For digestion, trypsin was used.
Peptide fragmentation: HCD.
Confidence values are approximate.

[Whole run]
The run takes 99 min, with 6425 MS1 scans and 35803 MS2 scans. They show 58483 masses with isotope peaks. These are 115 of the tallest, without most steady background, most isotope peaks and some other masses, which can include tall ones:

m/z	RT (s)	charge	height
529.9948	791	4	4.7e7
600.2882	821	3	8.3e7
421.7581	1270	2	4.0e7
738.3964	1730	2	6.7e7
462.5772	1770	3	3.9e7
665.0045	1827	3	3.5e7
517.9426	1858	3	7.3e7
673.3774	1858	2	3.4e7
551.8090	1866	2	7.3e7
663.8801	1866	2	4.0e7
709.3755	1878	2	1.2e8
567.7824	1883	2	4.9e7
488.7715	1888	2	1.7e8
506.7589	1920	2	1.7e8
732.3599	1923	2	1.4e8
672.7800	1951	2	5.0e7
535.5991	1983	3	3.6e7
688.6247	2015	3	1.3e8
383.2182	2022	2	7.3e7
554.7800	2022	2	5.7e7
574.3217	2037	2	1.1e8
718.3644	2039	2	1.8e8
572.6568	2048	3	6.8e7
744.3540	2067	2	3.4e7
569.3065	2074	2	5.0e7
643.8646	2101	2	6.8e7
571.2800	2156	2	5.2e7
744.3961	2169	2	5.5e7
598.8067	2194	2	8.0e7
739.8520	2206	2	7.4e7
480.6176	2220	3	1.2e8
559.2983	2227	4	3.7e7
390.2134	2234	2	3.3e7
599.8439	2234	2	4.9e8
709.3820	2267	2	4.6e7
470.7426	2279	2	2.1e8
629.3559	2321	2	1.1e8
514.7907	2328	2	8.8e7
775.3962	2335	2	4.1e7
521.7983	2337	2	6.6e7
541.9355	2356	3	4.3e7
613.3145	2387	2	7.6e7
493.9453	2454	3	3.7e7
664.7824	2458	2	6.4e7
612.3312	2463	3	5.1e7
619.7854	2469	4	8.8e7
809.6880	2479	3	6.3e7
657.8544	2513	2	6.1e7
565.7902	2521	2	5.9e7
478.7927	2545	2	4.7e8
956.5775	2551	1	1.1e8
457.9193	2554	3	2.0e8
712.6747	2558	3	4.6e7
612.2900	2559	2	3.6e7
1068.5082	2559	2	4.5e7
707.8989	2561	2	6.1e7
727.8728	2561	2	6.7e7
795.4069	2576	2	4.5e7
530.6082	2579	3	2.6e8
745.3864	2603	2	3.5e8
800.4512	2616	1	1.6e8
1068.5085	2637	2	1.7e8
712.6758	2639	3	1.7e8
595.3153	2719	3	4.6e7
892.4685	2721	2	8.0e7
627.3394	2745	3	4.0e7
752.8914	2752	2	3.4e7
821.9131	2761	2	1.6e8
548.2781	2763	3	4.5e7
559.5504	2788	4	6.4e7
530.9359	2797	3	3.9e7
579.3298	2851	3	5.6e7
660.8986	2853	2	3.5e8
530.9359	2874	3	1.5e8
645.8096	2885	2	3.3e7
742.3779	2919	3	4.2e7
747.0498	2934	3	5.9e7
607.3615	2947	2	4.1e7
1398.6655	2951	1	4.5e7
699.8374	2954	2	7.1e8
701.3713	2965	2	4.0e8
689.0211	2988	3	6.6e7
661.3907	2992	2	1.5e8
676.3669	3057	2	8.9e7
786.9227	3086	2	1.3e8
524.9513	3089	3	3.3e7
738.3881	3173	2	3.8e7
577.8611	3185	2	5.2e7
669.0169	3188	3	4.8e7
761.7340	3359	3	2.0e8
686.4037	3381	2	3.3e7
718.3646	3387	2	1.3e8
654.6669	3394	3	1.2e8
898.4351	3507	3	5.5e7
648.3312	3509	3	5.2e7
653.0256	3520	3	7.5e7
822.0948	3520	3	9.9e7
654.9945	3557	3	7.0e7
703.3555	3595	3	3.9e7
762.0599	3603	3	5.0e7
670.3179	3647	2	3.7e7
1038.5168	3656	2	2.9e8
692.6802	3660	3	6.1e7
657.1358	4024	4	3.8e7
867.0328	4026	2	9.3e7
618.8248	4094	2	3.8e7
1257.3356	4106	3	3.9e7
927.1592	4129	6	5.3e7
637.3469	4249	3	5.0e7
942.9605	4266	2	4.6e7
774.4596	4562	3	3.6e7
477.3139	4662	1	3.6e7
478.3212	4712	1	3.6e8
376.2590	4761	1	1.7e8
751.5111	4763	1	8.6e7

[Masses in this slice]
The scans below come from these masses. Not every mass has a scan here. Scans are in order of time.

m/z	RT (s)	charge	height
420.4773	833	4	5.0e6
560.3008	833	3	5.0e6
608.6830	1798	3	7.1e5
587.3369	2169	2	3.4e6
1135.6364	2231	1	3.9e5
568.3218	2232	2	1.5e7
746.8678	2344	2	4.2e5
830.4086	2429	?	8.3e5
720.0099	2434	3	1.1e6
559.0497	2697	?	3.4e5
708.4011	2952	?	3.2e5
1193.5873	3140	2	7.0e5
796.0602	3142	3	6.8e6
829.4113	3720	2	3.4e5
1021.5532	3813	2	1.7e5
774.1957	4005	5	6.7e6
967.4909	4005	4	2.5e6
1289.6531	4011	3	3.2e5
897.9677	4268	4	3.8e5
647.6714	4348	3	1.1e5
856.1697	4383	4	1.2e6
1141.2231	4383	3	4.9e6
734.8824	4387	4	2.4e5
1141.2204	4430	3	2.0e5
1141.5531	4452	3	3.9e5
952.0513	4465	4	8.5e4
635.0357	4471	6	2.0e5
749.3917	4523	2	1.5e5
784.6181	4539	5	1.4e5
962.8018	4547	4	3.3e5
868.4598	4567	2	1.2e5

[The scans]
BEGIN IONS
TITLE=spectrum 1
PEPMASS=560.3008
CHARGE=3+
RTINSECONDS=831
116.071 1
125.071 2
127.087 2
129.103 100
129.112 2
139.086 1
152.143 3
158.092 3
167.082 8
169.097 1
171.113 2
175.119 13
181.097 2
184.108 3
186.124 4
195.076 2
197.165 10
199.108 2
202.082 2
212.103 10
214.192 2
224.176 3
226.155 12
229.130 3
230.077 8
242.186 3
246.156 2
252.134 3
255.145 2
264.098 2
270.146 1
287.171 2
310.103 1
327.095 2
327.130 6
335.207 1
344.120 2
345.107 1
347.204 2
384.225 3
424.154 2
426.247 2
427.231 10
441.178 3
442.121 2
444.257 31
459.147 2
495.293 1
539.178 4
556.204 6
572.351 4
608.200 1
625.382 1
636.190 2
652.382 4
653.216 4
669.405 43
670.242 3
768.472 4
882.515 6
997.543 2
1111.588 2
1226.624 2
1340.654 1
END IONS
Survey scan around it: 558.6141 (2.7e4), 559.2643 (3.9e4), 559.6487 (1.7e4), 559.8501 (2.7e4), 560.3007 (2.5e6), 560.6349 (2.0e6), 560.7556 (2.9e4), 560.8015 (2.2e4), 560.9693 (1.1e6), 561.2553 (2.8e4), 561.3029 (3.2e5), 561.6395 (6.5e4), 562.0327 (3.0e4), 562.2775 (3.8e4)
Fragment assignments: {"175.119": "y1 +R", "246.156": "y2 +A", "347.204": "y3 +T", "444.257": "y4 +P", "572.351": "y5 +K", "669.405": "y6 +P", "335.207": "y6++", "768.472": "y7 +V", "882.515": "y8 +N", "997.543": "y9 +D", "1111.588": "y10 +N", "1226.624": "y11 +D", "1340.654": "y12 +N", "242.186": "b2 +KI", "158.092": "y1-NH3", "229.130": "y2-NH3", "426.247": "y4-H2O", "427.231": "y4-NH3", "652.382": "y6-NH3", "224.176": "b2-H2O", "214.192": "a2", "252.134": "int(PTA-H2O)", "270.146": "int(PTA)", "327.130": "int(PND)", "344.120": "int(NDN)", "345.107": "int(DND)", "459.147": "int(NDND)", "495.293": "int(PKPTA)", "556.204": "int(PNDND)", "670.242": "int(PNDNDN)"}
Likeliest peptide: KIPNDNDNVPKPTAR [near certain, 99%]

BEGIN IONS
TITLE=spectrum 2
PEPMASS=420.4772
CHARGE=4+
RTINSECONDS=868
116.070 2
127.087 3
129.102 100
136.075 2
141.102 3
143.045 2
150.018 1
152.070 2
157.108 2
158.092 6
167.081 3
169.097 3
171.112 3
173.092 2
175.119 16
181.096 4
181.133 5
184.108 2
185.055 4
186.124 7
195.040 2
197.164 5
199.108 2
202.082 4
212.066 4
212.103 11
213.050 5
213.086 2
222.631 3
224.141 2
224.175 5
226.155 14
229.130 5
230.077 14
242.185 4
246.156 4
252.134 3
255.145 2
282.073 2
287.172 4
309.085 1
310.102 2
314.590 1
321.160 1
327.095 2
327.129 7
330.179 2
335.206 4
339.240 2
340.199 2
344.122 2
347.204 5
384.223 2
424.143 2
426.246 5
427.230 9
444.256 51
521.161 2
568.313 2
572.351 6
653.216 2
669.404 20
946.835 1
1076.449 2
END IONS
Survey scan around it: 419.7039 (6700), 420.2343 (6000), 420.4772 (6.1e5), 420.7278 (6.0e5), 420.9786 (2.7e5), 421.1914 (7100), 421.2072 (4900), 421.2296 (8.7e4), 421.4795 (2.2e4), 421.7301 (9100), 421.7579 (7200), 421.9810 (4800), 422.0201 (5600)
Same neutral mass as scan 1, in a different charge state. Shared peaks include scan 1's b2, y1, y2, y3, y4, y5, y6 and y6++.
Fragment assignments: {"175.119": "y1 +R", "246.156": "y2 +A", "347.204": "y3 +T", "444.256": "y4 +P", "222.631": "y4++", "572.351": "y5 +K", "669.404": "y6 +P", "335.206": "y6++", "242.185": "b2 +KI", "339.240": "b3 +P", "568.313": "b5 +ND", "157.108": "y1-H2O", "158.092": "y1-NH3", "229.130": "y2-NH3", "330.179": "y3-NH3", "426.246": "y4-H2O", "427.230": "y4-NH3", "224.175": "b2-H2O", "327.129": "int(PND)", "344.122": "int(NDN)"}
Likeliest peptide: KIPNDNDNVPKPTAR [near certain, 99%]

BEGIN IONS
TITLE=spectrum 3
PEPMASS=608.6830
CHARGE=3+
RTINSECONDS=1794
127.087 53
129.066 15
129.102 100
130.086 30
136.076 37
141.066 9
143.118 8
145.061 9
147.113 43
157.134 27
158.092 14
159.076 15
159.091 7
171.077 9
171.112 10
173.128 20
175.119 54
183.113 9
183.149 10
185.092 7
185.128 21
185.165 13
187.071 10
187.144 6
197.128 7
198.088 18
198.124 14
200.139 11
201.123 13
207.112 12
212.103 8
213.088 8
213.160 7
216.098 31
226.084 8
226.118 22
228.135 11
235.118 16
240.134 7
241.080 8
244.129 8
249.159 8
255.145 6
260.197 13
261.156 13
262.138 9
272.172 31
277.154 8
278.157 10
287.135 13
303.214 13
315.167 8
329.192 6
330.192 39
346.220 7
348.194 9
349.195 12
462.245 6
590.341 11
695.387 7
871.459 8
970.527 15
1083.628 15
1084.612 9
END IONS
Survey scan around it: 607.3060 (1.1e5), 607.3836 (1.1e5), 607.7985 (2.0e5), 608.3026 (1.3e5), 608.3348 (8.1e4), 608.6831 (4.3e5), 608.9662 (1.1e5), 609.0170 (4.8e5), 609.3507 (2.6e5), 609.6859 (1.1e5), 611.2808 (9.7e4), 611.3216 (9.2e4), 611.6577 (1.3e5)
Fragment assignments: {"147.113": "y1 +K", "260.197": "y2 +L", "871.459": "y7", "970.527": "y8 +V", "1083.628": "y9 +I", "185.128": "b2 +IA", "129.102": "y1-H2O", "130.086": "y1-NH3", "277.154": "b6-H2O++", "157.134": "a2"}
Likeliest peptide: IAK(carb)ASGAVIVNRPDELK [long shot, 30%] / (carb)-IAKASGAVIVNRPDELK [long shot, 5%]
These differ only in where the modification sits.

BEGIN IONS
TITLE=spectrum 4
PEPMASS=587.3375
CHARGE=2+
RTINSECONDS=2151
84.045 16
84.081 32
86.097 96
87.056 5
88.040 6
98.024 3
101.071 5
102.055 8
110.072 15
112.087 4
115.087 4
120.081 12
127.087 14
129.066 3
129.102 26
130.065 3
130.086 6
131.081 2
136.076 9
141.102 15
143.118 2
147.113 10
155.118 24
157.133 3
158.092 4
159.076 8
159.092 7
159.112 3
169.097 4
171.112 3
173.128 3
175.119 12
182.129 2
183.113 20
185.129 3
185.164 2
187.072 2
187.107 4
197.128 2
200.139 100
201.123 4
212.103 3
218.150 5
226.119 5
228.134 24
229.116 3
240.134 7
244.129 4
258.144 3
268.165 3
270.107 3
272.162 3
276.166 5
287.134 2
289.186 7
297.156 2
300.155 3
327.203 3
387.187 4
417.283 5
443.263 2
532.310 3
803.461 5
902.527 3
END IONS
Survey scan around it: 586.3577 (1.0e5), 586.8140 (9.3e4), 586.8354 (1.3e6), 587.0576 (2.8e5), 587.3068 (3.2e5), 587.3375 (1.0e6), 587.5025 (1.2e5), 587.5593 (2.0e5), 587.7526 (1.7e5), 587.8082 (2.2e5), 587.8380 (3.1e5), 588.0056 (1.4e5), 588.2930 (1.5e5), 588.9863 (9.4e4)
Fragment assignments: {"147.113": "y1 +K", "218.150": "y2 +A", "289.186": "y3 +A", "171.112": "b2 +IG", "228.134": "b3 +G", "129.102": "y1-H2O", "130.086": "y1-NH3", "201.123": "y2-NH3", "272.162": "y3-NH3", "297.156": "b4-H2O", "143.118": "a2", "200.139": "a3", "131.081": "int(SA-CO)", "157.133": "int(AL-CO)", "159.076": "int(SA)", "185.129": "int(AL)", "84.081": "imm K-NH3", "86.097": "imm L/I"}
Likeliest peptide: IGGSALLIC(cam)AAK [long shot, 30%]

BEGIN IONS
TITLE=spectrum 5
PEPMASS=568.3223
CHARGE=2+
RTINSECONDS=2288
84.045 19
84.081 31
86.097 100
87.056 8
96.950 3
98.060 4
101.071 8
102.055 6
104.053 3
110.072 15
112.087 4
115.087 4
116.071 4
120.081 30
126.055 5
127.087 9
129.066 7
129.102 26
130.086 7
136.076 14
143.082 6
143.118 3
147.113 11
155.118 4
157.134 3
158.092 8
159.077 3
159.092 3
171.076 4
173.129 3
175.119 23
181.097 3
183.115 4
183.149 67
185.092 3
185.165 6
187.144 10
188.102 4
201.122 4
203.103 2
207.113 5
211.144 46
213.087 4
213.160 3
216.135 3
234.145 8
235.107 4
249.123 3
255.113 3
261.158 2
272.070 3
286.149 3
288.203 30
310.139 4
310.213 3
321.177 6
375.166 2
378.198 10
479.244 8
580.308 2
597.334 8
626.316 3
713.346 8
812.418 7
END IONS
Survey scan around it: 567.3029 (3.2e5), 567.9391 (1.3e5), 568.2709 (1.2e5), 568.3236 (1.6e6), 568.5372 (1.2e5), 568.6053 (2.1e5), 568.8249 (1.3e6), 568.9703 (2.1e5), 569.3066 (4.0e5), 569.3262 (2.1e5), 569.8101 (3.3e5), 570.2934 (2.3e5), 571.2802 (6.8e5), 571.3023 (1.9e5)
Fragment assignments: {"147.113": "y1 +K", "234.145": "y2 +S", "321.177": "y3 +S", "378.198": "y4 +G", "479.244": "y5 +T", "626.316": "y6 +F", "713.346": "y7 +S", "812.418": "y8 +V", "211.144": "b2 +IP", "129.102": "y1-H2O", "130.086": "y1-NH3", "216.135": "y2-H2O", "183.149": "a2", "159.077": "int(TG)", "185.165": "int(LV-CO)", "207.113": "int(SF-CO)", "213.160": "int(LV)", "235.107": "int(SF)", "249.123": "int(FT)", "310.213": "int(PLV)", "84.081": "imm K-NH3", "86.097": "imm L/I", "120.081": "imm F"}
Likeliest peptide: IPLVSFTGSSK [near certain, 99%]

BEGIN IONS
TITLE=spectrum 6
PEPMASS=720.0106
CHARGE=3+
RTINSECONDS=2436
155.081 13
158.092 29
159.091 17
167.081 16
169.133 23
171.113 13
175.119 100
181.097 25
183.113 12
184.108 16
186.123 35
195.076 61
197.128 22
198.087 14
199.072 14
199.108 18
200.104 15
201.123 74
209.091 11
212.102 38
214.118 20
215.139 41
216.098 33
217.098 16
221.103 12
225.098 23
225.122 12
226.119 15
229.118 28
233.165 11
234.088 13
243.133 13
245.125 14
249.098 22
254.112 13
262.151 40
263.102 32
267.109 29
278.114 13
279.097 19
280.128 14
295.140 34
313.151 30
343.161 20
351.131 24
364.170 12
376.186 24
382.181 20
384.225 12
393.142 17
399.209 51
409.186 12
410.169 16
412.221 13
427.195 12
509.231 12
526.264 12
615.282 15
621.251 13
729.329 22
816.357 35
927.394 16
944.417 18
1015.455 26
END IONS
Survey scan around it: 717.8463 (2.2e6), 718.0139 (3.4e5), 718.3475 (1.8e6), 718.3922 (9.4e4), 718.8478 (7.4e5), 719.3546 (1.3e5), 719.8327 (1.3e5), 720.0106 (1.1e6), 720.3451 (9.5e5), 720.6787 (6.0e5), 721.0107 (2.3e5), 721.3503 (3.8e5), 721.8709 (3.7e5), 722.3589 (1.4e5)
Fragment assignments: {"175.119": "y1 +R", "262.151": "y2 +S", "399.209": "y3 +H", "615.282": "y5 +SE", "729.329": "y6 +N", "816.357": "y7 +S", "944.417": "y8 +Q", "1015.455": "y9 +A", "212.102": "b2 +NP", "313.151": "b3 +T", "427.195": "b4 +N", "526.264": "b5 +V", "158.092": "y1-NH3", "245.125": "y2-NH3", "382.181": "y3-NH3", "927.394": "y8-NH3", "195.076": "b2-NH3", "295.140": "b3-H2O", "409.186": "b4-H2O", "410.169": "b4-NH3", "509.231": "b5-NH3", "184.108": "a2", "171.113": "int(PT-CO)", "181.097": "int(PT-H2O)", "186.123": "int(NV-CO)", "198.087": "int(TN-H2O)", "199.108": "int(PT)", "200.104": "int(AQ)", "201.123": "int(VE-CO)", "214.118": "int(NV)", "215.139": "int(EL-CO)", "216.098": "int(TN)", "225.098": "int(HS)", "225.122": "int(EL-H2O)", "229.118": "int(VE)", "243.133": "int(EL)", "249.098": "int(EH-H2O)", "263.102": "int(FD)", "267.109": "int(EH)", "343.161": "int(NVE)", "376.186": "int(LFD)", "412.221": "int(PTNV)"}
Likeliest peptide: NPTNVELFDIAQSNSEHSR [near certain, 99%]

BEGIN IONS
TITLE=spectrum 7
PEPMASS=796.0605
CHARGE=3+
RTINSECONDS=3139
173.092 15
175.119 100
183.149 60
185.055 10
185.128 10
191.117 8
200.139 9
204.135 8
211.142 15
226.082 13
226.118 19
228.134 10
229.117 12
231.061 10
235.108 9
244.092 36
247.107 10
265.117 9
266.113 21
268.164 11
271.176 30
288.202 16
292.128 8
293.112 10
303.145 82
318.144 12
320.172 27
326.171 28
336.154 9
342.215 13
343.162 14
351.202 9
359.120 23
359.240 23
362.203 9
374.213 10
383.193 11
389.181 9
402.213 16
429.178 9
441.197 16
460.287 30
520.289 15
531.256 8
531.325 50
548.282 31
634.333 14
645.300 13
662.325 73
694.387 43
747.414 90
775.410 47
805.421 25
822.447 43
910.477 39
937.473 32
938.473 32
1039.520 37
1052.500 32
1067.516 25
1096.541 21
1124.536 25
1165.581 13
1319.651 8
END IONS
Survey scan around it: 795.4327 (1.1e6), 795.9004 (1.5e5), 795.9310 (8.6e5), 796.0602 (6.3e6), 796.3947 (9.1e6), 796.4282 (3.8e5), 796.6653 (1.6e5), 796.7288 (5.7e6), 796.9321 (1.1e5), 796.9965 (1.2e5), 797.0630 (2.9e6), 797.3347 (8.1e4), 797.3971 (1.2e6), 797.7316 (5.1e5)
Fragment assignments: {"175.119": "y1 +R", "288.202": "y2 +I", "359.240": "y3 +A", "460.287": "y4 +T", "531.325": "y5 +A", "694.387": "y6 +Y", "822.447": "y7 +Q", "937.473": "y8 +D", "1052.500": "y9 +D", "1165.581": "y10 +L", "1319.651": "y12 +GP", "320.172": "b2 +YR", "548.282": "b4 +VE", "662.325": "b5 +N", "775.410": "b6 +L", "938.473": "b7 +Y", "1067.516": "b8 +E", "1124.536": "b9 +G", "271.176": "y2-NH3", "342.215": "y3-NH3", "805.421": "y7-NH3", "303.145": "b2-NH3", "402.213": "b3-NH3", "531.256": "b4-NH3", "645.300": "b5-NH3", "520.289": "a4", "634.333": "a5", "747.414": "a6", "910.477": "a7", "1039.520": "a8", "1096.541": "a9", "173.092": "int(AT)", "183.149": "int(PL-CO)", "185.128": "int(AI)", "200.139": "int(NL-CO)", "211.142": "int(PL)", "226.082": "int(EN-H2O)", "228.134": "int(NL)", "229.117": "int(VE)", "231.061": "int(DD)", "235.108": "int(YA)", "244.092": "int(EN)", "265.117": "int(YE-CO)", "268.164": "int(GPL)", "292.128": "int(QY)", "293.112": "int(YE)", "318.144": "int(YAT-H2O)", "326.171": "int(PLD)", "336.154": "int(YAT)", "343.162": "int(VEN)", "359.120": "int(DDQ)", "383.193": "int(GPLD)", "441.197": "int(PLDD)"}
Likeliest peptide: YRVENLYEGPLDDQYATAIR [near certain, 99%]

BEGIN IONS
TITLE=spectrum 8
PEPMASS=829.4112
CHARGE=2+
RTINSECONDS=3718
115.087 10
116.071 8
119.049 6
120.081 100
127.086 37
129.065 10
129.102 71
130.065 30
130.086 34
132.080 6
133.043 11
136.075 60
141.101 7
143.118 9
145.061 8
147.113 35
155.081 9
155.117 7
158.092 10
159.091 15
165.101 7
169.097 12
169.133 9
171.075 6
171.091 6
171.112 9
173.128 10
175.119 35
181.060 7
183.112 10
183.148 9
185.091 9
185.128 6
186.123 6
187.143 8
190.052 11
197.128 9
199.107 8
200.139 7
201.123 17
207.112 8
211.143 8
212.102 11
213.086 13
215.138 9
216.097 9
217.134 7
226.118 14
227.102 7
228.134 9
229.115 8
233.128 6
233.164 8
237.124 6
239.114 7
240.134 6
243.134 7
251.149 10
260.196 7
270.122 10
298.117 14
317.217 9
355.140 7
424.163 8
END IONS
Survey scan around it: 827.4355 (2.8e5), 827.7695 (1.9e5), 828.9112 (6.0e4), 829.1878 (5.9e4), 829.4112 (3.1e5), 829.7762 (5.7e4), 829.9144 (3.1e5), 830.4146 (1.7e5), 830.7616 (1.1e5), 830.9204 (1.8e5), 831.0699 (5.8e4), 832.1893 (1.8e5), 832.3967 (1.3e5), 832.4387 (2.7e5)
Fragment assignments: {"147.113": "y1 +K", "260.196": "y2 +L", "317.217": "y3 +G", "298.117": "b2 +(pyro)-QW", "355.140": "b3 +G", "129.102": "y1-H2O", "130.086": "y1-NH3", "424.163": "b4-H2O", "270.122": "a2", "120.081": "imm F", "133.043": "imm C(cam)", "159.091": "imm W"}
Likeliest peptide: (pyro)-QWGSQLHTFC(cam)IGLK [very likely, 90%]

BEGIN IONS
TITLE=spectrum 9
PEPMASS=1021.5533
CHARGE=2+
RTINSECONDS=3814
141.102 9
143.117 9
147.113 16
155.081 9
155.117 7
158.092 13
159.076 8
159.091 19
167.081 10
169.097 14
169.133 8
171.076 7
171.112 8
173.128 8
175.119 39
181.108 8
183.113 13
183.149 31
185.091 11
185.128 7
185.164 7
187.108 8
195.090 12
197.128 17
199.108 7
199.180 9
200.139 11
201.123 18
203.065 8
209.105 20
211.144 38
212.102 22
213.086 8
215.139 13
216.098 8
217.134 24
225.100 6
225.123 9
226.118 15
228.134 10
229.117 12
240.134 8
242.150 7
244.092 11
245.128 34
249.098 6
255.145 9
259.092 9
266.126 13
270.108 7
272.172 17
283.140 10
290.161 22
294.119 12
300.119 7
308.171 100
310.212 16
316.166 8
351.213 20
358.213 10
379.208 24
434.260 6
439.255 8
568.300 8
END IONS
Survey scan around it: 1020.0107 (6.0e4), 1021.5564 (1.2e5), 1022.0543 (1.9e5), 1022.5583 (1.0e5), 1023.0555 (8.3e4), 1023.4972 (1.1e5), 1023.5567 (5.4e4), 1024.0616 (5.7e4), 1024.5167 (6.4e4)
Fragment assignments: {"147.113": "y1 +K", "434.260": "y4 +SSL", "171.112": "b2 +LG", "308.171": "b3 +H", "379.208": "b4 +A", "290.161": "b3-H2O", "143.117": "a2", "351.213": "a4", "266.126": "int(GHA)", "310.212": "int(PLV)", "316.166": "int(APF)", "358.213": "int(PFI)", "439.255": "int(PLVE)", "568.300": "int(PLVEE)"}
Likeliest peptide: LGHAPFIPLVEESAFSSLK [very likely, 90%]

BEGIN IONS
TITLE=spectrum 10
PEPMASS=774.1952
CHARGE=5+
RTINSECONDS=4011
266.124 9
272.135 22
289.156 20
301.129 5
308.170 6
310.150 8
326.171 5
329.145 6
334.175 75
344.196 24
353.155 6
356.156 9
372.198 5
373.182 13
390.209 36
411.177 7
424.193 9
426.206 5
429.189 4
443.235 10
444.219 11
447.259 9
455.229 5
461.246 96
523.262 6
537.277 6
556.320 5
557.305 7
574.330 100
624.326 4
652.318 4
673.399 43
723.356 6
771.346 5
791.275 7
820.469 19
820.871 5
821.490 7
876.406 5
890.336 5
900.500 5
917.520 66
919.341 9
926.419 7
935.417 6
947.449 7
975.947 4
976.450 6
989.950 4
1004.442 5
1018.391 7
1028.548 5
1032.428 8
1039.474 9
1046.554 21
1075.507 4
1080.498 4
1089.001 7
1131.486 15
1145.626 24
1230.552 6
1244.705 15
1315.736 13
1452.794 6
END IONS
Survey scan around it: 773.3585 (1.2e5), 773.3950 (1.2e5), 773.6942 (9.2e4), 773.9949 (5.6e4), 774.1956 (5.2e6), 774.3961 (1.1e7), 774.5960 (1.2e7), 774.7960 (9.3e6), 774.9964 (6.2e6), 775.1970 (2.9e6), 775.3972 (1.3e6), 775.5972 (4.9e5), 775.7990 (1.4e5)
Fragment assignments: {"390.209": "y3 +TNR", "461.246": "y4 +A", "574.330": "y5 +I", "673.399": "y6 +V", "820.469": "y7 +F", "917.520": "y8 +P", "1046.554": "y9 +E", "1145.626": "y10 +V", "1244.705": "y11 +V", "1315.736": "y12 +A", "1452.794": "y13 +H", "334.175": "b3 +AYV", "447.259": "b4 +I", "272.135": "y2-NH3", "372.198": "y3-H2O", "373.182": "y3-NH3", "443.235": "y4-H2O", "444.219": "y4-NH3", "556.320": "y5-H2O", "557.305": "y5-NH3", "900.500": "y8-NH3", "1028.548": "y9-H2O", "1004.442": "b9-H2O", "266.124": "int(HQ)", "301.129": "int(YH)", "308.170": "int(HAV)", "310.150": "int(THA)", "326.171": "int(VEP)", "329.145": "int(VND)", "344.196": "int(PFV)", "353.155": "int(NTH)", "424.193": "int(NTHA)", "429.189": "int(YHQ)"}
Likeliest peptide: AYVIVNDSC(cam)YHQLVTHWLNTHAVVEPFVIATNR [very likely, 90%]

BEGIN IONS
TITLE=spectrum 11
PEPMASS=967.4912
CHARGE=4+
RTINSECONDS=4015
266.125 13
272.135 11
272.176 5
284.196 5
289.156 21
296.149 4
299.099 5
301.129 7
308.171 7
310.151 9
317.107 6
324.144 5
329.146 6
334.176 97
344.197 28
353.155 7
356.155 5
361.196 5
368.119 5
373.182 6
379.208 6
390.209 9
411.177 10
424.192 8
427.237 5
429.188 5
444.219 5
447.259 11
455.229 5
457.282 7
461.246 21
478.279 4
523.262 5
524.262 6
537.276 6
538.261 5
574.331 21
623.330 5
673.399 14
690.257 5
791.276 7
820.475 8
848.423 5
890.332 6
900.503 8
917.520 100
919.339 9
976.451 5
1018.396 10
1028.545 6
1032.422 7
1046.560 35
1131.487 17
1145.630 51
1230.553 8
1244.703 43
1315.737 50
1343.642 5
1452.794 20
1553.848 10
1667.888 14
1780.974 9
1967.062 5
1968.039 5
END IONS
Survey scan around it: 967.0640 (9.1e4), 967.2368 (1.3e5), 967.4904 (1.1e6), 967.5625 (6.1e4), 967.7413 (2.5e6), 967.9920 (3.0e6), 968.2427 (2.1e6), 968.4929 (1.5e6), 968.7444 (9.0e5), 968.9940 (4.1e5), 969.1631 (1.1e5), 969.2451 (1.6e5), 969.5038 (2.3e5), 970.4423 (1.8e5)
Same neutral mass as scan 10, in a different charge state and at about the same time. Recurring here: scan 10's y6, y7, y8, y9, y10, y11, y12 and y13.
Fragment assignments: {"390.209": "y3 +TNR", "461.246": "y4 +A", "574.331": "y5 +I", "673.399": "y6 +V", "820.475": "y7 +F", "917.520": "y8 +P", "1046.560": "y9 +E", "1145.630": "y10 +V", "1244.703": "y11 +V", "1315.737": "y12 +A", "1452.794": "y13 +H", "1553.848": "y14 +T", "1667.888": "y15 +N", "1780.974": "y16 +L", "1967.062": "y17 +W", "334.176": "b3 +AYV", "447.259": "b4 +I", "272.135": "y2-NH3", "373.182": "y3-NH3", "444.219": "y4-NH3", "1028.545": "y9-H2O", "266.125": "int(HQ)", "284.196": "int(VIA)", "296.149": "int(HW-CO)", "299.099": "int(NDS-H2O)", "301.129": "int(YH)", "308.171": "int(HAV)", "310.151": "int(THA)", "317.107": "int(NDS)", "324.144": "int(HW)", "329.146": "int(VND)", "344.197": "int(PFV)", "353.155": "int(NTH)", "379.208": "int(HQL)", "424.192": "int(NTHA)", "429.188": "int(YHQ)", "457.282": "int(PFVI)", "478.279": "int(HQLV)", "524.262": "int(VTHW)"}
Likeliest peptide: AYVIVNDSC(cam)YHQLVTHWLNTHAVVEPFVIATNR [near certain, 99%]

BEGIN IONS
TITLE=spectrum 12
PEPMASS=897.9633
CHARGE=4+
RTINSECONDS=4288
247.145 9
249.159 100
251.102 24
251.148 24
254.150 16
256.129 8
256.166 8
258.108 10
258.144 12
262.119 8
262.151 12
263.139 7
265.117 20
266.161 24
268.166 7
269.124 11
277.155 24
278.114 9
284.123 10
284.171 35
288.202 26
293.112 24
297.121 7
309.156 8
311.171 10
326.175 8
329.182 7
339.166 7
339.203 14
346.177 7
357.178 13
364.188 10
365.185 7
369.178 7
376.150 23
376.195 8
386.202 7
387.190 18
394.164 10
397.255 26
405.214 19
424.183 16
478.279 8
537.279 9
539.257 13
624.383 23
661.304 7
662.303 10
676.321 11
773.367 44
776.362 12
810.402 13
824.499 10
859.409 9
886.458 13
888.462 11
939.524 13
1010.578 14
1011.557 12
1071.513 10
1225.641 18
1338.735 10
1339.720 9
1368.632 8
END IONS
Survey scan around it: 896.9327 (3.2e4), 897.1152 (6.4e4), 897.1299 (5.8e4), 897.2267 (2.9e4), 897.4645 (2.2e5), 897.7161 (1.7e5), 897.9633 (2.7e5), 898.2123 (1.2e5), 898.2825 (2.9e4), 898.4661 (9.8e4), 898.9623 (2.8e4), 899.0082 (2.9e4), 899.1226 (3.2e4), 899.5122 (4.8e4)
Fragment assignments: {"284.171": "y2 +HK", "397.255": "y3 +L", "624.383": "y6 +GGI", "824.499": "y8 +SI", "939.524": "y9 +D", "1338.735": "y13", "277.155": "b2 +YL", "405.214": "b3 +Q", "266.161": "y2-H2O", "249.159": "a2", "258.144": "int(SIG)", "309.156": "int(PNP)", "311.171": "int(INT-H2O)", "329.182": "int(INT)", "346.177": "int(ISY-H2O)", "364.188": "int(ISY)", "376.150": "int(PDY)", "387.190": "int(ADSI)", "424.183": "int(PNPD)"}
Likeliest peptide: YLQINTAHPNPDYSSAISYLISQADSIGGILHK via the M+2 peak [very likely, 85%]

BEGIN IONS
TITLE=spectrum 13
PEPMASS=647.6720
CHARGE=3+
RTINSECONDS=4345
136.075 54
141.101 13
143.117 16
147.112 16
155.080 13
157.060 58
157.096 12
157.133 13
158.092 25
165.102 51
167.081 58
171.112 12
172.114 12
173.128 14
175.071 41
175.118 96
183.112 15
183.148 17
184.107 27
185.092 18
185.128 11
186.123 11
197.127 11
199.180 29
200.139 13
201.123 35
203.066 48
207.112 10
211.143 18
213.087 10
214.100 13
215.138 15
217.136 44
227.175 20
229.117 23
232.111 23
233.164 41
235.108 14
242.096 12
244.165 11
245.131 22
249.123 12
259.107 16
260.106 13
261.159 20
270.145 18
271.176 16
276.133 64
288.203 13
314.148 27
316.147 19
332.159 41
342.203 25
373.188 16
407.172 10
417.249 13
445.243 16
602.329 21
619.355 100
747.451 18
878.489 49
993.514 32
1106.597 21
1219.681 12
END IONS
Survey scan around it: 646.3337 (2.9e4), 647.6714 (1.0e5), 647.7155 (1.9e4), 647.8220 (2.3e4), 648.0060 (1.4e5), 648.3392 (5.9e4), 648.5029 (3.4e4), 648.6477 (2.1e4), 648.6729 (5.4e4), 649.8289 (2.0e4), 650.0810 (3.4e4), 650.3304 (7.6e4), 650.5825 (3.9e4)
Fragment assignments: {"175.118": "y1 +R", "288.203": "y2 +I", "619.355": "y5 +PSF", "747.451": "y6 +K", "878.489": "y7 +M", "993.514": "y8 +D", "1106.597": "y9 +L", "1219.681": "y10 +L", "203.066": "b2 +SD", "316.147": "b3 +L", "158.092": "y1-NH3", "271.176": "y2-NH3", "602.329": "y5-NH3", "175.071": "a2", "314.148": "int(PSF-H2O)", "332.159": "int(PSF)", "342.203": "int(LLD)", "373.188": "int(QML)", "407.172": "int(FQM)", "445.243": "int(PSFI)"}
Likeliest peptide: SDLFQMLLDMKPSFIR [near certain, 99%]

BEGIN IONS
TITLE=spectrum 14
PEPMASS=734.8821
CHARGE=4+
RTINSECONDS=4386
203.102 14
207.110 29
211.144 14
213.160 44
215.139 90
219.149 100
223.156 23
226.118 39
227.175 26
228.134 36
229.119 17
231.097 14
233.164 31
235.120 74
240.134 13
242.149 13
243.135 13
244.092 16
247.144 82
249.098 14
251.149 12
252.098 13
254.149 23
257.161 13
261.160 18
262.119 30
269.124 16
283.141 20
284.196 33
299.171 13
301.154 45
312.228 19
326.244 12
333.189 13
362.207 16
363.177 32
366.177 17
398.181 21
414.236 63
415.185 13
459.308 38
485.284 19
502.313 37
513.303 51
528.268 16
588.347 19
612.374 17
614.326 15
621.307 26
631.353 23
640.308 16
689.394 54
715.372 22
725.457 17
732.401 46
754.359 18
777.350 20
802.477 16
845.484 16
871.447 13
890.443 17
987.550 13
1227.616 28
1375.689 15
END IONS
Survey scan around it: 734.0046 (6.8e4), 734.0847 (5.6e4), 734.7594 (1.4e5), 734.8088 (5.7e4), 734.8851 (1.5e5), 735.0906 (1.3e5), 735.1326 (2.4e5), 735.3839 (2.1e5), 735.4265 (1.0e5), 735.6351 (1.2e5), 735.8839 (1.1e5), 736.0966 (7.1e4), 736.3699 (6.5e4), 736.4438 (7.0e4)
Fragment assignments: {"502.313": "y4", "631.353": "y5 +E", "732.401": "y6 +T", "845.484": "y7 +L", "247.144": "b2 +VF", "871.447": "b7", "1227.616": "b10 +LEN", "257.161": "y2-NH3", "485.284": "y4-NH3", "614.326": "y5-NH3", "715.372": "y6-NH3", "414.236": "y7-H2O++", "219.149": "a2", "299.171": "int(VQA)", "363.177": "int(QPH)", "398.181": "int(PHY)", "640.308": "int(PHYLE)"}
Likeliest peptide: VFVQPHYLENFVQASFNALTEGK(carb)VR [toss-up, 40%]

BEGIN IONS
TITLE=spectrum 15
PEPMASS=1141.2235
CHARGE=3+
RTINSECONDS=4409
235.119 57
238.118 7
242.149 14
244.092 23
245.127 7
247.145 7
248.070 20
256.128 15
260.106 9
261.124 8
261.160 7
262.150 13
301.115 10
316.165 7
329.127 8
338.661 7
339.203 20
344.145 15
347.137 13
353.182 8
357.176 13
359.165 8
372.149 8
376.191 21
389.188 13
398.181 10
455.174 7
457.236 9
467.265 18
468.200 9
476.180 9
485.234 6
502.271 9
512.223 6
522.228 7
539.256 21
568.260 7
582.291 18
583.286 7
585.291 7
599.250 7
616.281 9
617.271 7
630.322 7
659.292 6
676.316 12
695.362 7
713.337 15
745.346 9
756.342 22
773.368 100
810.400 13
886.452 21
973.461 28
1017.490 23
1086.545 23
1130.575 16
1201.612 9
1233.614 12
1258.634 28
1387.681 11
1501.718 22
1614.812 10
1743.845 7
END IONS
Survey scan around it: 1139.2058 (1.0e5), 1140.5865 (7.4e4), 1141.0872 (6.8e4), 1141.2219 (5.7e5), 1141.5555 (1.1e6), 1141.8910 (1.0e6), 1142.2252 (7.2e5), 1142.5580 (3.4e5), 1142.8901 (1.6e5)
Fragment assignments: {"262.150": "y2 +SR", "376.191": "y3 +N", "539.256": "y4 +Y", "676.316": "y5 +H", "338.661": "y5++", "773.368": "y6 +P", "886.452": "y7 +L", "1017.490": "y8 +M", "1130.575": "y9 +L", "1201.612": "y10 +A", "1258.634": "y11 +G", "1387.681": "y12 +E", "1501.718": "y13 +N", "1614.812": "y14 +I", "1743.845": "y15 +E", "261.124": "b2 +YP", "630.322": "b5 +QLQ", "745.346": "b6 +D", "973.461": "b8 +LD", "1086.545": "b9 +L", "1233.614": "b10 +F", "245.127": "y2-NH3", "359.165": "y3-NH3", "522.228": "y4-NH3", "659.292": "y5-NH3", "756.342": "y6-NH3", "485.234": "b4-NH3", "235.119": "int(PH)", "242.149": "int(QL)", "244.092": "int(QD)", "247.145": "int(FV)", "248.070": "int(SC(cam))", "260.106": "int(C(cam)V)", "261.160": "int(LF)", "301.115": "int(NEG)", "329.127": "int(VSC(cam)-H2O)", "339.203": "int(PQL)", "344.145": "int(DLD)", "347.137": "int(VSC(cam))", "357.176": "int(LQD)", "372.149": "int(NEGA)", "398.181": "int(PHY)", "476.180": "int(SC(cam)VE)", "512.223": "int(PHYN)", "582.291": "int(PQLQD)"}
Likeliest peptide: YPQLQDLDLFVSC(cam)VEINEGALMLPHYNSR [near certain, 99%]

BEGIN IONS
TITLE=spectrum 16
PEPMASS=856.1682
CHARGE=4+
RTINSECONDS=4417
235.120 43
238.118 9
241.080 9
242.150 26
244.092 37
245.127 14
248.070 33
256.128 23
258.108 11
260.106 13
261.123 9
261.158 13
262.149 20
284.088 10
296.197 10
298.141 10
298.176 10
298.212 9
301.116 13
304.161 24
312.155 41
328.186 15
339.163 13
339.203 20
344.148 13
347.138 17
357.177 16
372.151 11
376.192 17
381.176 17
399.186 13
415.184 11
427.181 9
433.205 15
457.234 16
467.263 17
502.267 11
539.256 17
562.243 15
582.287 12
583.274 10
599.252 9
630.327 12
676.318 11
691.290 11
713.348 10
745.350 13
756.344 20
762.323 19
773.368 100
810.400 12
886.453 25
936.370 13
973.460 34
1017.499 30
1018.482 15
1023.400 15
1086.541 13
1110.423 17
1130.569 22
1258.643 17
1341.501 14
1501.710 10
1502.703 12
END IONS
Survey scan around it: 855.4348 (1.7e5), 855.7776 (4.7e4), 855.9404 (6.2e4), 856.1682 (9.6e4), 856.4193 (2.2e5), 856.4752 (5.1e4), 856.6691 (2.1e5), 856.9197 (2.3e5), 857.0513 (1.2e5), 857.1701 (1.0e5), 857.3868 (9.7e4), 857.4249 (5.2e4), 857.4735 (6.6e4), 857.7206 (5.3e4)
The same neutral mass as scan 15, at another charge and at about the same time. Recurring here: scan 15's y4, y5, y6, y7, y8, y9, y11 and y13.
Fragment assignments: {"262.149": "y2 +SR", "376.192": "y3 +N", "539.256": "y4 +Y", "676.318": "y5 +H", "773.368": "y6 +P", "886.453": "y7 +L", "1017.499": "y8 +M", "1130.569": "y9 +L", "1258.643": "y11 +GA", "1501.710": "y13 +NE", "261.123": "b2 +YP", "502.267": "b4 +QL", "630.327": "b5 +Q", "745.350": "b6 +D", "973.460": "b8 +LD", "1086.541": "b9 +L", "245.127": "y2-NH3", "756.344": "y6-NH3", "372.151": "b3-NH3", "242.150": "int(GAL)", "258.108": "int(EGA)", "301.116": "int(NEG)", "339.203": "int(PQL)", "344.148": "int(DLD)", "347.138": "int(VSC(cam))", "357.177": "int(LQD)", "467.263": "int(PQLQ)", "582.287": "int(PQLQD)", "599.252": "int(PHYNS)", "1502.703": "y13 isotope"}
Likeliest peptide: YPQLQDLDLFVSC(cam)VEINEGALMLPHYNSR [near certain, 99%]

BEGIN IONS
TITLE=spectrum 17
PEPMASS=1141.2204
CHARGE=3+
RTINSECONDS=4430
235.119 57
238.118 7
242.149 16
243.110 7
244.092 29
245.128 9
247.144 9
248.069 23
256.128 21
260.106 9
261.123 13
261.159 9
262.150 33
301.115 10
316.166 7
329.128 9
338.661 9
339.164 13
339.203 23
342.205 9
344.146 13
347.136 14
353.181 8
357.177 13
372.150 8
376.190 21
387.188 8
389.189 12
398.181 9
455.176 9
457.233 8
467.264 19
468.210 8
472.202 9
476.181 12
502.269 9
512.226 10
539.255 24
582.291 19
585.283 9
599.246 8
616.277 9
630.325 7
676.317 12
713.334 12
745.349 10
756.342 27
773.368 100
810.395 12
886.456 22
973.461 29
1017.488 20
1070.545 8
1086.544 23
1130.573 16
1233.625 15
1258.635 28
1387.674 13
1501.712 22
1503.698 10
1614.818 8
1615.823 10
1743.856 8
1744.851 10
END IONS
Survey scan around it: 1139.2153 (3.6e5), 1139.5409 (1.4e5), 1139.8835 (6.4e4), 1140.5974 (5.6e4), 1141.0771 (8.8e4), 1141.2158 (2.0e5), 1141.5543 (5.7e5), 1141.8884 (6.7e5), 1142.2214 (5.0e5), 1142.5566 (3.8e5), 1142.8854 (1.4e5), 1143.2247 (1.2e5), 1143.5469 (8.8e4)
The same neutral mass as scan 16, in a different charge state and at about the same time. The peaks in common include scan 16's y4, y5, y6, y7, y8, y9, y11 and y13.
Fragment assignments: {"262.150": "y2 +SR", "376.190": "y3 +N", "539.255": "y4 +Y", "676.317": "y5 +H", "338.661": "y5++", "773.368": "y6 +P", "387.188": "y6++", "886.456": "y7 +L", "1017.488": "y8 +M", "1130.573": "y9 +L", "1258.635": "y11 +GA", "1387.674": "y12 +E", "1501.712": "y13 +N", "1614.818": "y14 +I", "1743.856": "y15 +E", "261.123": "b2 +YP", "502.269": "b4 +QL", "630.325": "b5 +Q", "745.349": "b6 +D", "973.461": "b8 +LD", "1086.544": "b9 +L", "1233.625": "b10 +F", "245.128": "y2-NH3", "756.342": "y6-NH3", "243.110": "b2-H2O", "372.150": "b3-NH3", "235.119": "int(PH)", "242.149": "int(QL)", "244.092": "int(QD)", "247.144": "int(FV)", "248.069": "int(SC(cam))", "260.106": "int(C(cam)V)", "261.159": "int(LF)", "301.115": "int(NEG)", "316.166": "int(ALM)", "329.128": "int(VSC(cam)-H2O)", "339.203": "int(PQL)", "344.146": "int(DLD)", "347.136": "int(VSC(cam))", "357.177": "int(LQD)", "398.181": "int(PHY)", "467.264": "int(PQLQ)", "472.202": "int(QDLD)", "476.181": "int(SC(cam)VE)", "512.226": "int(PHYN)", "582.291": "int(PQLQD)", "1615.823": "y14 isotope", "1744.851": "y15 isotope"}
Likeliest peptide: YPQLQDLDLFVSC(cam)VEINEGALMLPHYNSR [near certain, 99%]

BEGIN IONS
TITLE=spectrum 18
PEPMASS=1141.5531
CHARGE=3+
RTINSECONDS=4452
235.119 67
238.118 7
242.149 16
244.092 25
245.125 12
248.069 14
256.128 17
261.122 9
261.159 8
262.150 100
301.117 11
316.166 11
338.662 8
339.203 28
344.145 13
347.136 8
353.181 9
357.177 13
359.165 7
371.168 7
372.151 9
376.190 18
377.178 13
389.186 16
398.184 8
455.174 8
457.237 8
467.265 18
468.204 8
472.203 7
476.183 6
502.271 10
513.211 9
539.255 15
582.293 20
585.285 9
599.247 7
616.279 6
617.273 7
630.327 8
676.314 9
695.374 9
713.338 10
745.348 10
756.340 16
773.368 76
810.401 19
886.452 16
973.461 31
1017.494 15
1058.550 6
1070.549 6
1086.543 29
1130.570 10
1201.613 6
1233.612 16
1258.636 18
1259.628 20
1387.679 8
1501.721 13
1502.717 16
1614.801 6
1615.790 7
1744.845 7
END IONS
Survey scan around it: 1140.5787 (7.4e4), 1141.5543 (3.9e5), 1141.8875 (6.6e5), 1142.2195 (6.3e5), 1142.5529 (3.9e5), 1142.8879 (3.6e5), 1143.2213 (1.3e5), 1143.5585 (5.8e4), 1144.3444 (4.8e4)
Relative to scan 15, the neutral mass is about 0.99 Da heavier. Shared peaks include that scan's y5++, y6, y7, y8, y9, y10, y11 and y12. Moved by the same mass: that scan's y13 to 1502.717, y14 to 1615.790, y15 to 1744.845.
Fragment assignments: {"262.150": "y2 +SR", "376.190": "y3 +N", "539.255": "y4 +Y", "676.314": "y5 +H", "338.662": "y5++", "773.368": "y6 +P", "886.452": "y7 +L", "1017.494": "y8 +M", "1130.570": "y9 +L", "1201.613": "y10 +A", "1258.636": "y11 +G", "1387.679": "y12 +E", "1502.717": "y13 +N(deam)", "1615.790": "y14 +I", "1744.845": "y15 +E", "261.122": "b2 +YP", "389.186": "b3 +Q", "502.271": "b4 +L", "630.327": "b5 +Q", "745.348": "b6 +D", "973.461": "b8 +LD", "1086.543": "b9 +L", "1233.612": "b10 +F", "245.125": "y2-NH3", "359.165": "y3-NH3", "756.340": "y6-NH3", "371.168": "b3-H2O", "372.151": "b3-NH3", "1058.550": "a9", "235.119": "int(PH)", "242.149": "int(QL)", "244.092": "int(QD)", "248.069": "int(SC(cam))", "261.159": "int(LF)", "339.203": "int(PQL)", "344.145": "int(DLD)", "347.136": "int(VSC(cam))", "357.177": "int(LQD)", "398.184": "int(PHY)", "472.203": "int(QDLD)", "476.183": "int(SC(cam)VE)", "695.374": "int(PQLQDL)", "1259.628": "y11 isotope"}
Likeliest peptide: YPQLQDLDLFVSC(cam)VEIN(deam)EGALMLPHYNSR [likely, 75%] / YPQLQDLDLFVSC(cam)VEINEGALMLPHYNSR via the M+1 peak [long shot, 10%]
Deamidation and a 13C precursor both add about 1 Da.

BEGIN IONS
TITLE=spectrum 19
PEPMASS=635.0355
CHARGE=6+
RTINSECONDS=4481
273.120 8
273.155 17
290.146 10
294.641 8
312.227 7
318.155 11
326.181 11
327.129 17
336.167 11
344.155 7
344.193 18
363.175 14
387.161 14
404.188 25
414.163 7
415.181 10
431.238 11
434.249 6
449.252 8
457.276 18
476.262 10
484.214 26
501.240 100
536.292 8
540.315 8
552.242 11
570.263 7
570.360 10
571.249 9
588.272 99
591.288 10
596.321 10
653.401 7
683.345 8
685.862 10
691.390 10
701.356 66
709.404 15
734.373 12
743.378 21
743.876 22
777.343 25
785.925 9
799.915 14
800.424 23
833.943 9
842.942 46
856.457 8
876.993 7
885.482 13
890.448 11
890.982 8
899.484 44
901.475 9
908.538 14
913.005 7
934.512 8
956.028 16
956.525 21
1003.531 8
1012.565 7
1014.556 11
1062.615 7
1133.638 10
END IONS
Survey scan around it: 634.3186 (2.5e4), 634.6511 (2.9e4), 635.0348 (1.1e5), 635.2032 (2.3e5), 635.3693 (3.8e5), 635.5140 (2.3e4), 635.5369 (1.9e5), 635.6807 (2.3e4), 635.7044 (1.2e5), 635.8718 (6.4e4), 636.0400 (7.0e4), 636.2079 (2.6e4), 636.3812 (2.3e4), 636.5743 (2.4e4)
Fragment assignments: {"290.146": "y2 +DR", "404.188": "y3 +N", "501.240": "y4 +P", "588.272": "y5 +S", "294.641": "y5++", "701.356": "y6 +L", "800.424": "y7 +V", "901.475": "y8 +T", "1014.556": "y9 +L", "434.249": "b4", "908.538": "b8", "1133.638": "b10 +PQ", "842.942": "b15++", "899.484": "b16++ +L", "956.028": "b17++ +I", "1012.565": "b18++ +L", "273.120": "y2-NH3", "387.161": "y3-NH3", "484.214": "y4-NH3", "570.263": "y5-H2O", "571.249": "y5-NH3", "683.345": "y6-H2O", "833.943": "b15-H2O++", "273.155": "int(SGK)", "312.227": "int(LVV)", "318.155": "int(PHT-H2O)", "327.129": "int(PND)", "336.167": "int(PHT)", "344.193": "int(SGKA)", "363.175": "int(PQH)", "414.163": "int(SPND)", "415.181": "int(IDAD)", "449.252": "int(PHTI)", "476.262": "int(LPQH)", "591.288": "int(PQHID)", "596.321": "int(PHTIF)", "709.404": "int(PHTIFL)", "956.525": "b17++ isotope"}
Likeliest peptide: AKPHTIFLPQHIDADLILVVLSGKAILTVLSPNDR [very likely, 90%]

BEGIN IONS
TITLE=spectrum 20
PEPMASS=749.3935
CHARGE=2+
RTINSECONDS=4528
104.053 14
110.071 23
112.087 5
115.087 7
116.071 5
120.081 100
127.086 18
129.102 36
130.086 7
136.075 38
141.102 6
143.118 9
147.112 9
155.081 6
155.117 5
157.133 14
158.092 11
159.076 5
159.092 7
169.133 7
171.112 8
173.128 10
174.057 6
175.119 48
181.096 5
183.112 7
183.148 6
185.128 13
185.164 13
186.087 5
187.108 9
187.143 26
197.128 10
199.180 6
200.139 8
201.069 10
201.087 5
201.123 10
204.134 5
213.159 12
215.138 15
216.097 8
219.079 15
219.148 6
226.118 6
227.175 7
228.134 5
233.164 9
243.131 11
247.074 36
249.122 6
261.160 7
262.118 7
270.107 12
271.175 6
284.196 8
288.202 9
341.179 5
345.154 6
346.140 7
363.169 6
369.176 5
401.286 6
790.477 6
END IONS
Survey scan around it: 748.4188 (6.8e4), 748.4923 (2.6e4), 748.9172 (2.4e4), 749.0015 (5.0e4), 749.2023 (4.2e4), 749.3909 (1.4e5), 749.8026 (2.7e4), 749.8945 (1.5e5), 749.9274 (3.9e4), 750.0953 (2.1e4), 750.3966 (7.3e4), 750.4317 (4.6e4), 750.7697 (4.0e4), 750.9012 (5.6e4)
Fragment assignments: {"175.119": "y1 +R", "288.202": "y2 +L", "401.286": "y3 +L", "790.477": "y6 +FIE", "247.074": "b2 +MD", "346.140": "b3 +V", "158.092": "y1-NH3", "271.175": "y2-NH3", "219.079": "a2", "104.053": "imm M", "112.087": "imm R-NH3", "120.081": "imm F"}
Likeliest peptide: MDVFNTFIELLR [near certain, 99%]

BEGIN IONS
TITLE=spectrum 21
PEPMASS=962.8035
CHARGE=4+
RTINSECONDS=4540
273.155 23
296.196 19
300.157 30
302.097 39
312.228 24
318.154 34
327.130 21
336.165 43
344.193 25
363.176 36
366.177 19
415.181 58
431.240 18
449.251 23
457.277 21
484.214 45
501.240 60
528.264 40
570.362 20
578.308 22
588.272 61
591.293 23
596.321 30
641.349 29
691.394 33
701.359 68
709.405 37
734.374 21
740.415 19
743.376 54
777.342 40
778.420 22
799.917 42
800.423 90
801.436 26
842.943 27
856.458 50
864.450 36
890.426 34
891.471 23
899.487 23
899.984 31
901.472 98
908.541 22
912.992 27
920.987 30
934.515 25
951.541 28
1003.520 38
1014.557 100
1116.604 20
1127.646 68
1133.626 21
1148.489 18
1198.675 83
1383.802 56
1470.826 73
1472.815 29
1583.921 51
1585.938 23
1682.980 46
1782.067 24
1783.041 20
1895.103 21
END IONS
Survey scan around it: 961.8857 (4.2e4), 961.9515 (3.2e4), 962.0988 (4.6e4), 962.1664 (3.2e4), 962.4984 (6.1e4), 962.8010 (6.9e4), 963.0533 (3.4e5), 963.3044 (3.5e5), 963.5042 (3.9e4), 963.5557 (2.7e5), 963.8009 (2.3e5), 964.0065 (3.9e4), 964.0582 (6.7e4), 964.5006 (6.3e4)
Against scan 19, the neutral mass is about 43.02 Da heavier. Recurring here: that scan's y4, y5, y6, y7, y8 and y9. Shifted by that mass, divided by the ion's charge: scan 19's b8 to 951.541, b15++ to 864.450, b16++ to 920.987.
Fragment assignments: {"501.240": "y4", "588.272": "y5 +S", "701.359": "y6 +L", "800.423": "y7 +V", "901.472": "y8 +T", "1014.557": "y9 +L", "1127.646": "y10 +I", "1198.675": "y11 +A", "1383.802": "y13 +GK", "1470.826": "y14 +S", "1583.921": "y15 +L", "1682.980": "y16 +V", "1782.067": "y17 +V", "1895.103": "y18 +L", "578.308": "b5", "691.394": "b6 +I", "951.541": "b8 +FL", "864.450": "b15++", "920.987": "b16++ +L", "484.214": "y4-NH3", "934.515": "b8-NH3", "273.155": "int(SGK)", "300.157": "int(IDA)", "302.097": "int(DAD)", "312.228": "int(LVV)", "318.154": "int(PHT-H2O)", "327.130": "int(PND)", "336.165": "int(PHT)", "344.193": "int(SGKA)", "363.176": "int(PQH)", "366.177": "int(HID)", "415.181": "int(IDAD)", "449.251": "int(PHTI)", "591.293": "int(PQHID)", "596.321": "int(PHTIF)", "709.405": "int(PHTIFL)"}
Likeliest peptide: AK(carb)PHTIFLPQHIDADLILVVLSGKAILTVLSPNDR [likely, 75%] / (carb)-AKPHTIFLPQHIDADLILVVLSGKAILTVLSPNDR [long shot, 5%]
These differ only in where the modification sits.

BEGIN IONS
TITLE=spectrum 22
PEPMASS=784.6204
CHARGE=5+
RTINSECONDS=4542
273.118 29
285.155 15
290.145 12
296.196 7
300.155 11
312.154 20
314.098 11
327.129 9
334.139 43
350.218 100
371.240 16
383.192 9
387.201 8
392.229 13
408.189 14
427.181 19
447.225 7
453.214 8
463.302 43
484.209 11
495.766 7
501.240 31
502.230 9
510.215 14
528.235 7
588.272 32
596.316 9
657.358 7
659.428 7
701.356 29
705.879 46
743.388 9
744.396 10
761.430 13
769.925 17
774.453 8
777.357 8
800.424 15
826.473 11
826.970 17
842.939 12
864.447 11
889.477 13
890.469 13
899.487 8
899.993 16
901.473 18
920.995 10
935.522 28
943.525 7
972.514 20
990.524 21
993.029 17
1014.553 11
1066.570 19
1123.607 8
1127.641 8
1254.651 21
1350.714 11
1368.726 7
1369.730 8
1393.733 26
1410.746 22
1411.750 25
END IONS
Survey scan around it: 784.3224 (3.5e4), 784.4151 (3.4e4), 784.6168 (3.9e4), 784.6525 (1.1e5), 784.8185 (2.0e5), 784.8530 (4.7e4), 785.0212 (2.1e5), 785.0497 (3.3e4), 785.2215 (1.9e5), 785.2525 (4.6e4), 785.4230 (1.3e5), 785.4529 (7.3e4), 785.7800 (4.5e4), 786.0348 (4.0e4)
Fragment assignments: none
Likeliest peptide: not identified

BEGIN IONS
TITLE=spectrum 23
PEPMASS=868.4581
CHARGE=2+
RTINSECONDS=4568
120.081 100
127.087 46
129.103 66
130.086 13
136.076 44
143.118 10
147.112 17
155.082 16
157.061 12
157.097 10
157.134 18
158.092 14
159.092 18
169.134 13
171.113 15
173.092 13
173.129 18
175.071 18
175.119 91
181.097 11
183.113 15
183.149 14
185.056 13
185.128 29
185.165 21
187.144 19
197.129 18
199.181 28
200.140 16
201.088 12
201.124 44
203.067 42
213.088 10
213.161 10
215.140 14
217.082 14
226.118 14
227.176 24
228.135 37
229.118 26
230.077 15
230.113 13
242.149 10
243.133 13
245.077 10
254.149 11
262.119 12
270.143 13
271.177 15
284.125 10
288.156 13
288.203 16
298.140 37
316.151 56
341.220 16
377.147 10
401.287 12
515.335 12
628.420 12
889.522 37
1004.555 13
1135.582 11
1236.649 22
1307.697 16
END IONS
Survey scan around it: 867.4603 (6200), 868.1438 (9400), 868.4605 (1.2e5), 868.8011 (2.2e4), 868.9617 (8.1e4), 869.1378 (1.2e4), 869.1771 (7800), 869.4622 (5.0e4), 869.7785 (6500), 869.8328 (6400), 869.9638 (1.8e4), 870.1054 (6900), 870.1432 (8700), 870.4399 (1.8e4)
Fragment assignments: {"175.119": "y1 +R", "288.203": "y2 +L", "401.287": "y3 +L", "515.335": "y4 +N", "628.420": "y5 +L", "889.522": "y7 +NF", "1004.555": "y8 +D", "1135.582": "y9 +M", "1236.649": "y10 +T", "1307.697": "y11 +A", "203.067": "b2 +SD", "316.151": "b3 +I", "158.092": "y1-NH3", "271.177": "y2-NH3", "185.056": "b2-H2O", "298.140": "b3-H2O", "175.071": "a2", "288.156": "a3", "341.220": "int(LNL)", "377.147": "int(DNF)", "120.081": "imm F"}
Likeliest peptide: SDILATMDNFLNLLR [near certain, 99%]

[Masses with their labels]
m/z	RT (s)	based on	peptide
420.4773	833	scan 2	KIPNDNDNVPKPTAR
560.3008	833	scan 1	KIPNDNDNVPKPTAR
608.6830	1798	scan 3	IAK(carb)ASGAVIVNRPDELK (only a guess)
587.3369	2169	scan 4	IGGSALLIC(cam)AAK (only a guess)
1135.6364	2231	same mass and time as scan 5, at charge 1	IPLVSFTGSSK
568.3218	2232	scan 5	IPLVSFTGSSK
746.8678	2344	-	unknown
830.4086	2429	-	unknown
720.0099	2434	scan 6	NPTNVELFDIAQSNSEHSR
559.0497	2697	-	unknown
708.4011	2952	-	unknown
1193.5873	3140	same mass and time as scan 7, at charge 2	YRVENLYEGPLDDQYATAIR
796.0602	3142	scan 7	YRVENLYEGPLDDQYATAIR
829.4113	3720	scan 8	(pyro)-QWGSQLHTFC(cam)IGLK
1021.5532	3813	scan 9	LGHAPFIPLVEESAFSSLK
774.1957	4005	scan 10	AYVIVNDSC(cam)YHQLVTHWLNTHAVVEPFVIATNR
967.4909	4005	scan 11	AYVIVNDSC(cam)YHQLVTHWLNTHAVVEPFVIATNR
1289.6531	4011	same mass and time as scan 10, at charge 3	AYVIVNDSC(cam)YHQLVTHWLNTHAVVEPFVIATNR
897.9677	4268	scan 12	YLQINTAHPNPDYSSAISYLISQADSIGGILHK via the M+2 peak
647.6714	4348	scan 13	SDLFQMLLDMKPSFIR
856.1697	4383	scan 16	YPQLQDLDLFVSC(cam)VEINEGALMLPHYNSR
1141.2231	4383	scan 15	YPQLQDLDLFVSC(cam)VEINEGALMLPHYNSR
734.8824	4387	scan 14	VFVQPHYLENFVQASFNALTEGK(carb)VR (only a guess)
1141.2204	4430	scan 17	YPQLQDLDLFVSC(cam)VEINEGALMLPHYNSR
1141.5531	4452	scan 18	YPQLQDLDLFVSC(cam)VEIN(deam)EGALMLPHYNSR (uncertain)
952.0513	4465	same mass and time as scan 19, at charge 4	AKPHTIFLPQHIDADLILVVLSGKAILTVLSPNDR
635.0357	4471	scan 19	AKPHTIFLPQHIDADLILVVLSGKAILTVLSPNDR
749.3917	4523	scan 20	MDVFNTFIELLR
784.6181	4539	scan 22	unknown
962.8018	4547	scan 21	AK(carb)PHTIFLPQHIDADLILVVLSGKAILTVLSPNDR (site uncertain)
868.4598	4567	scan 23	SDILATMDNFLNLLR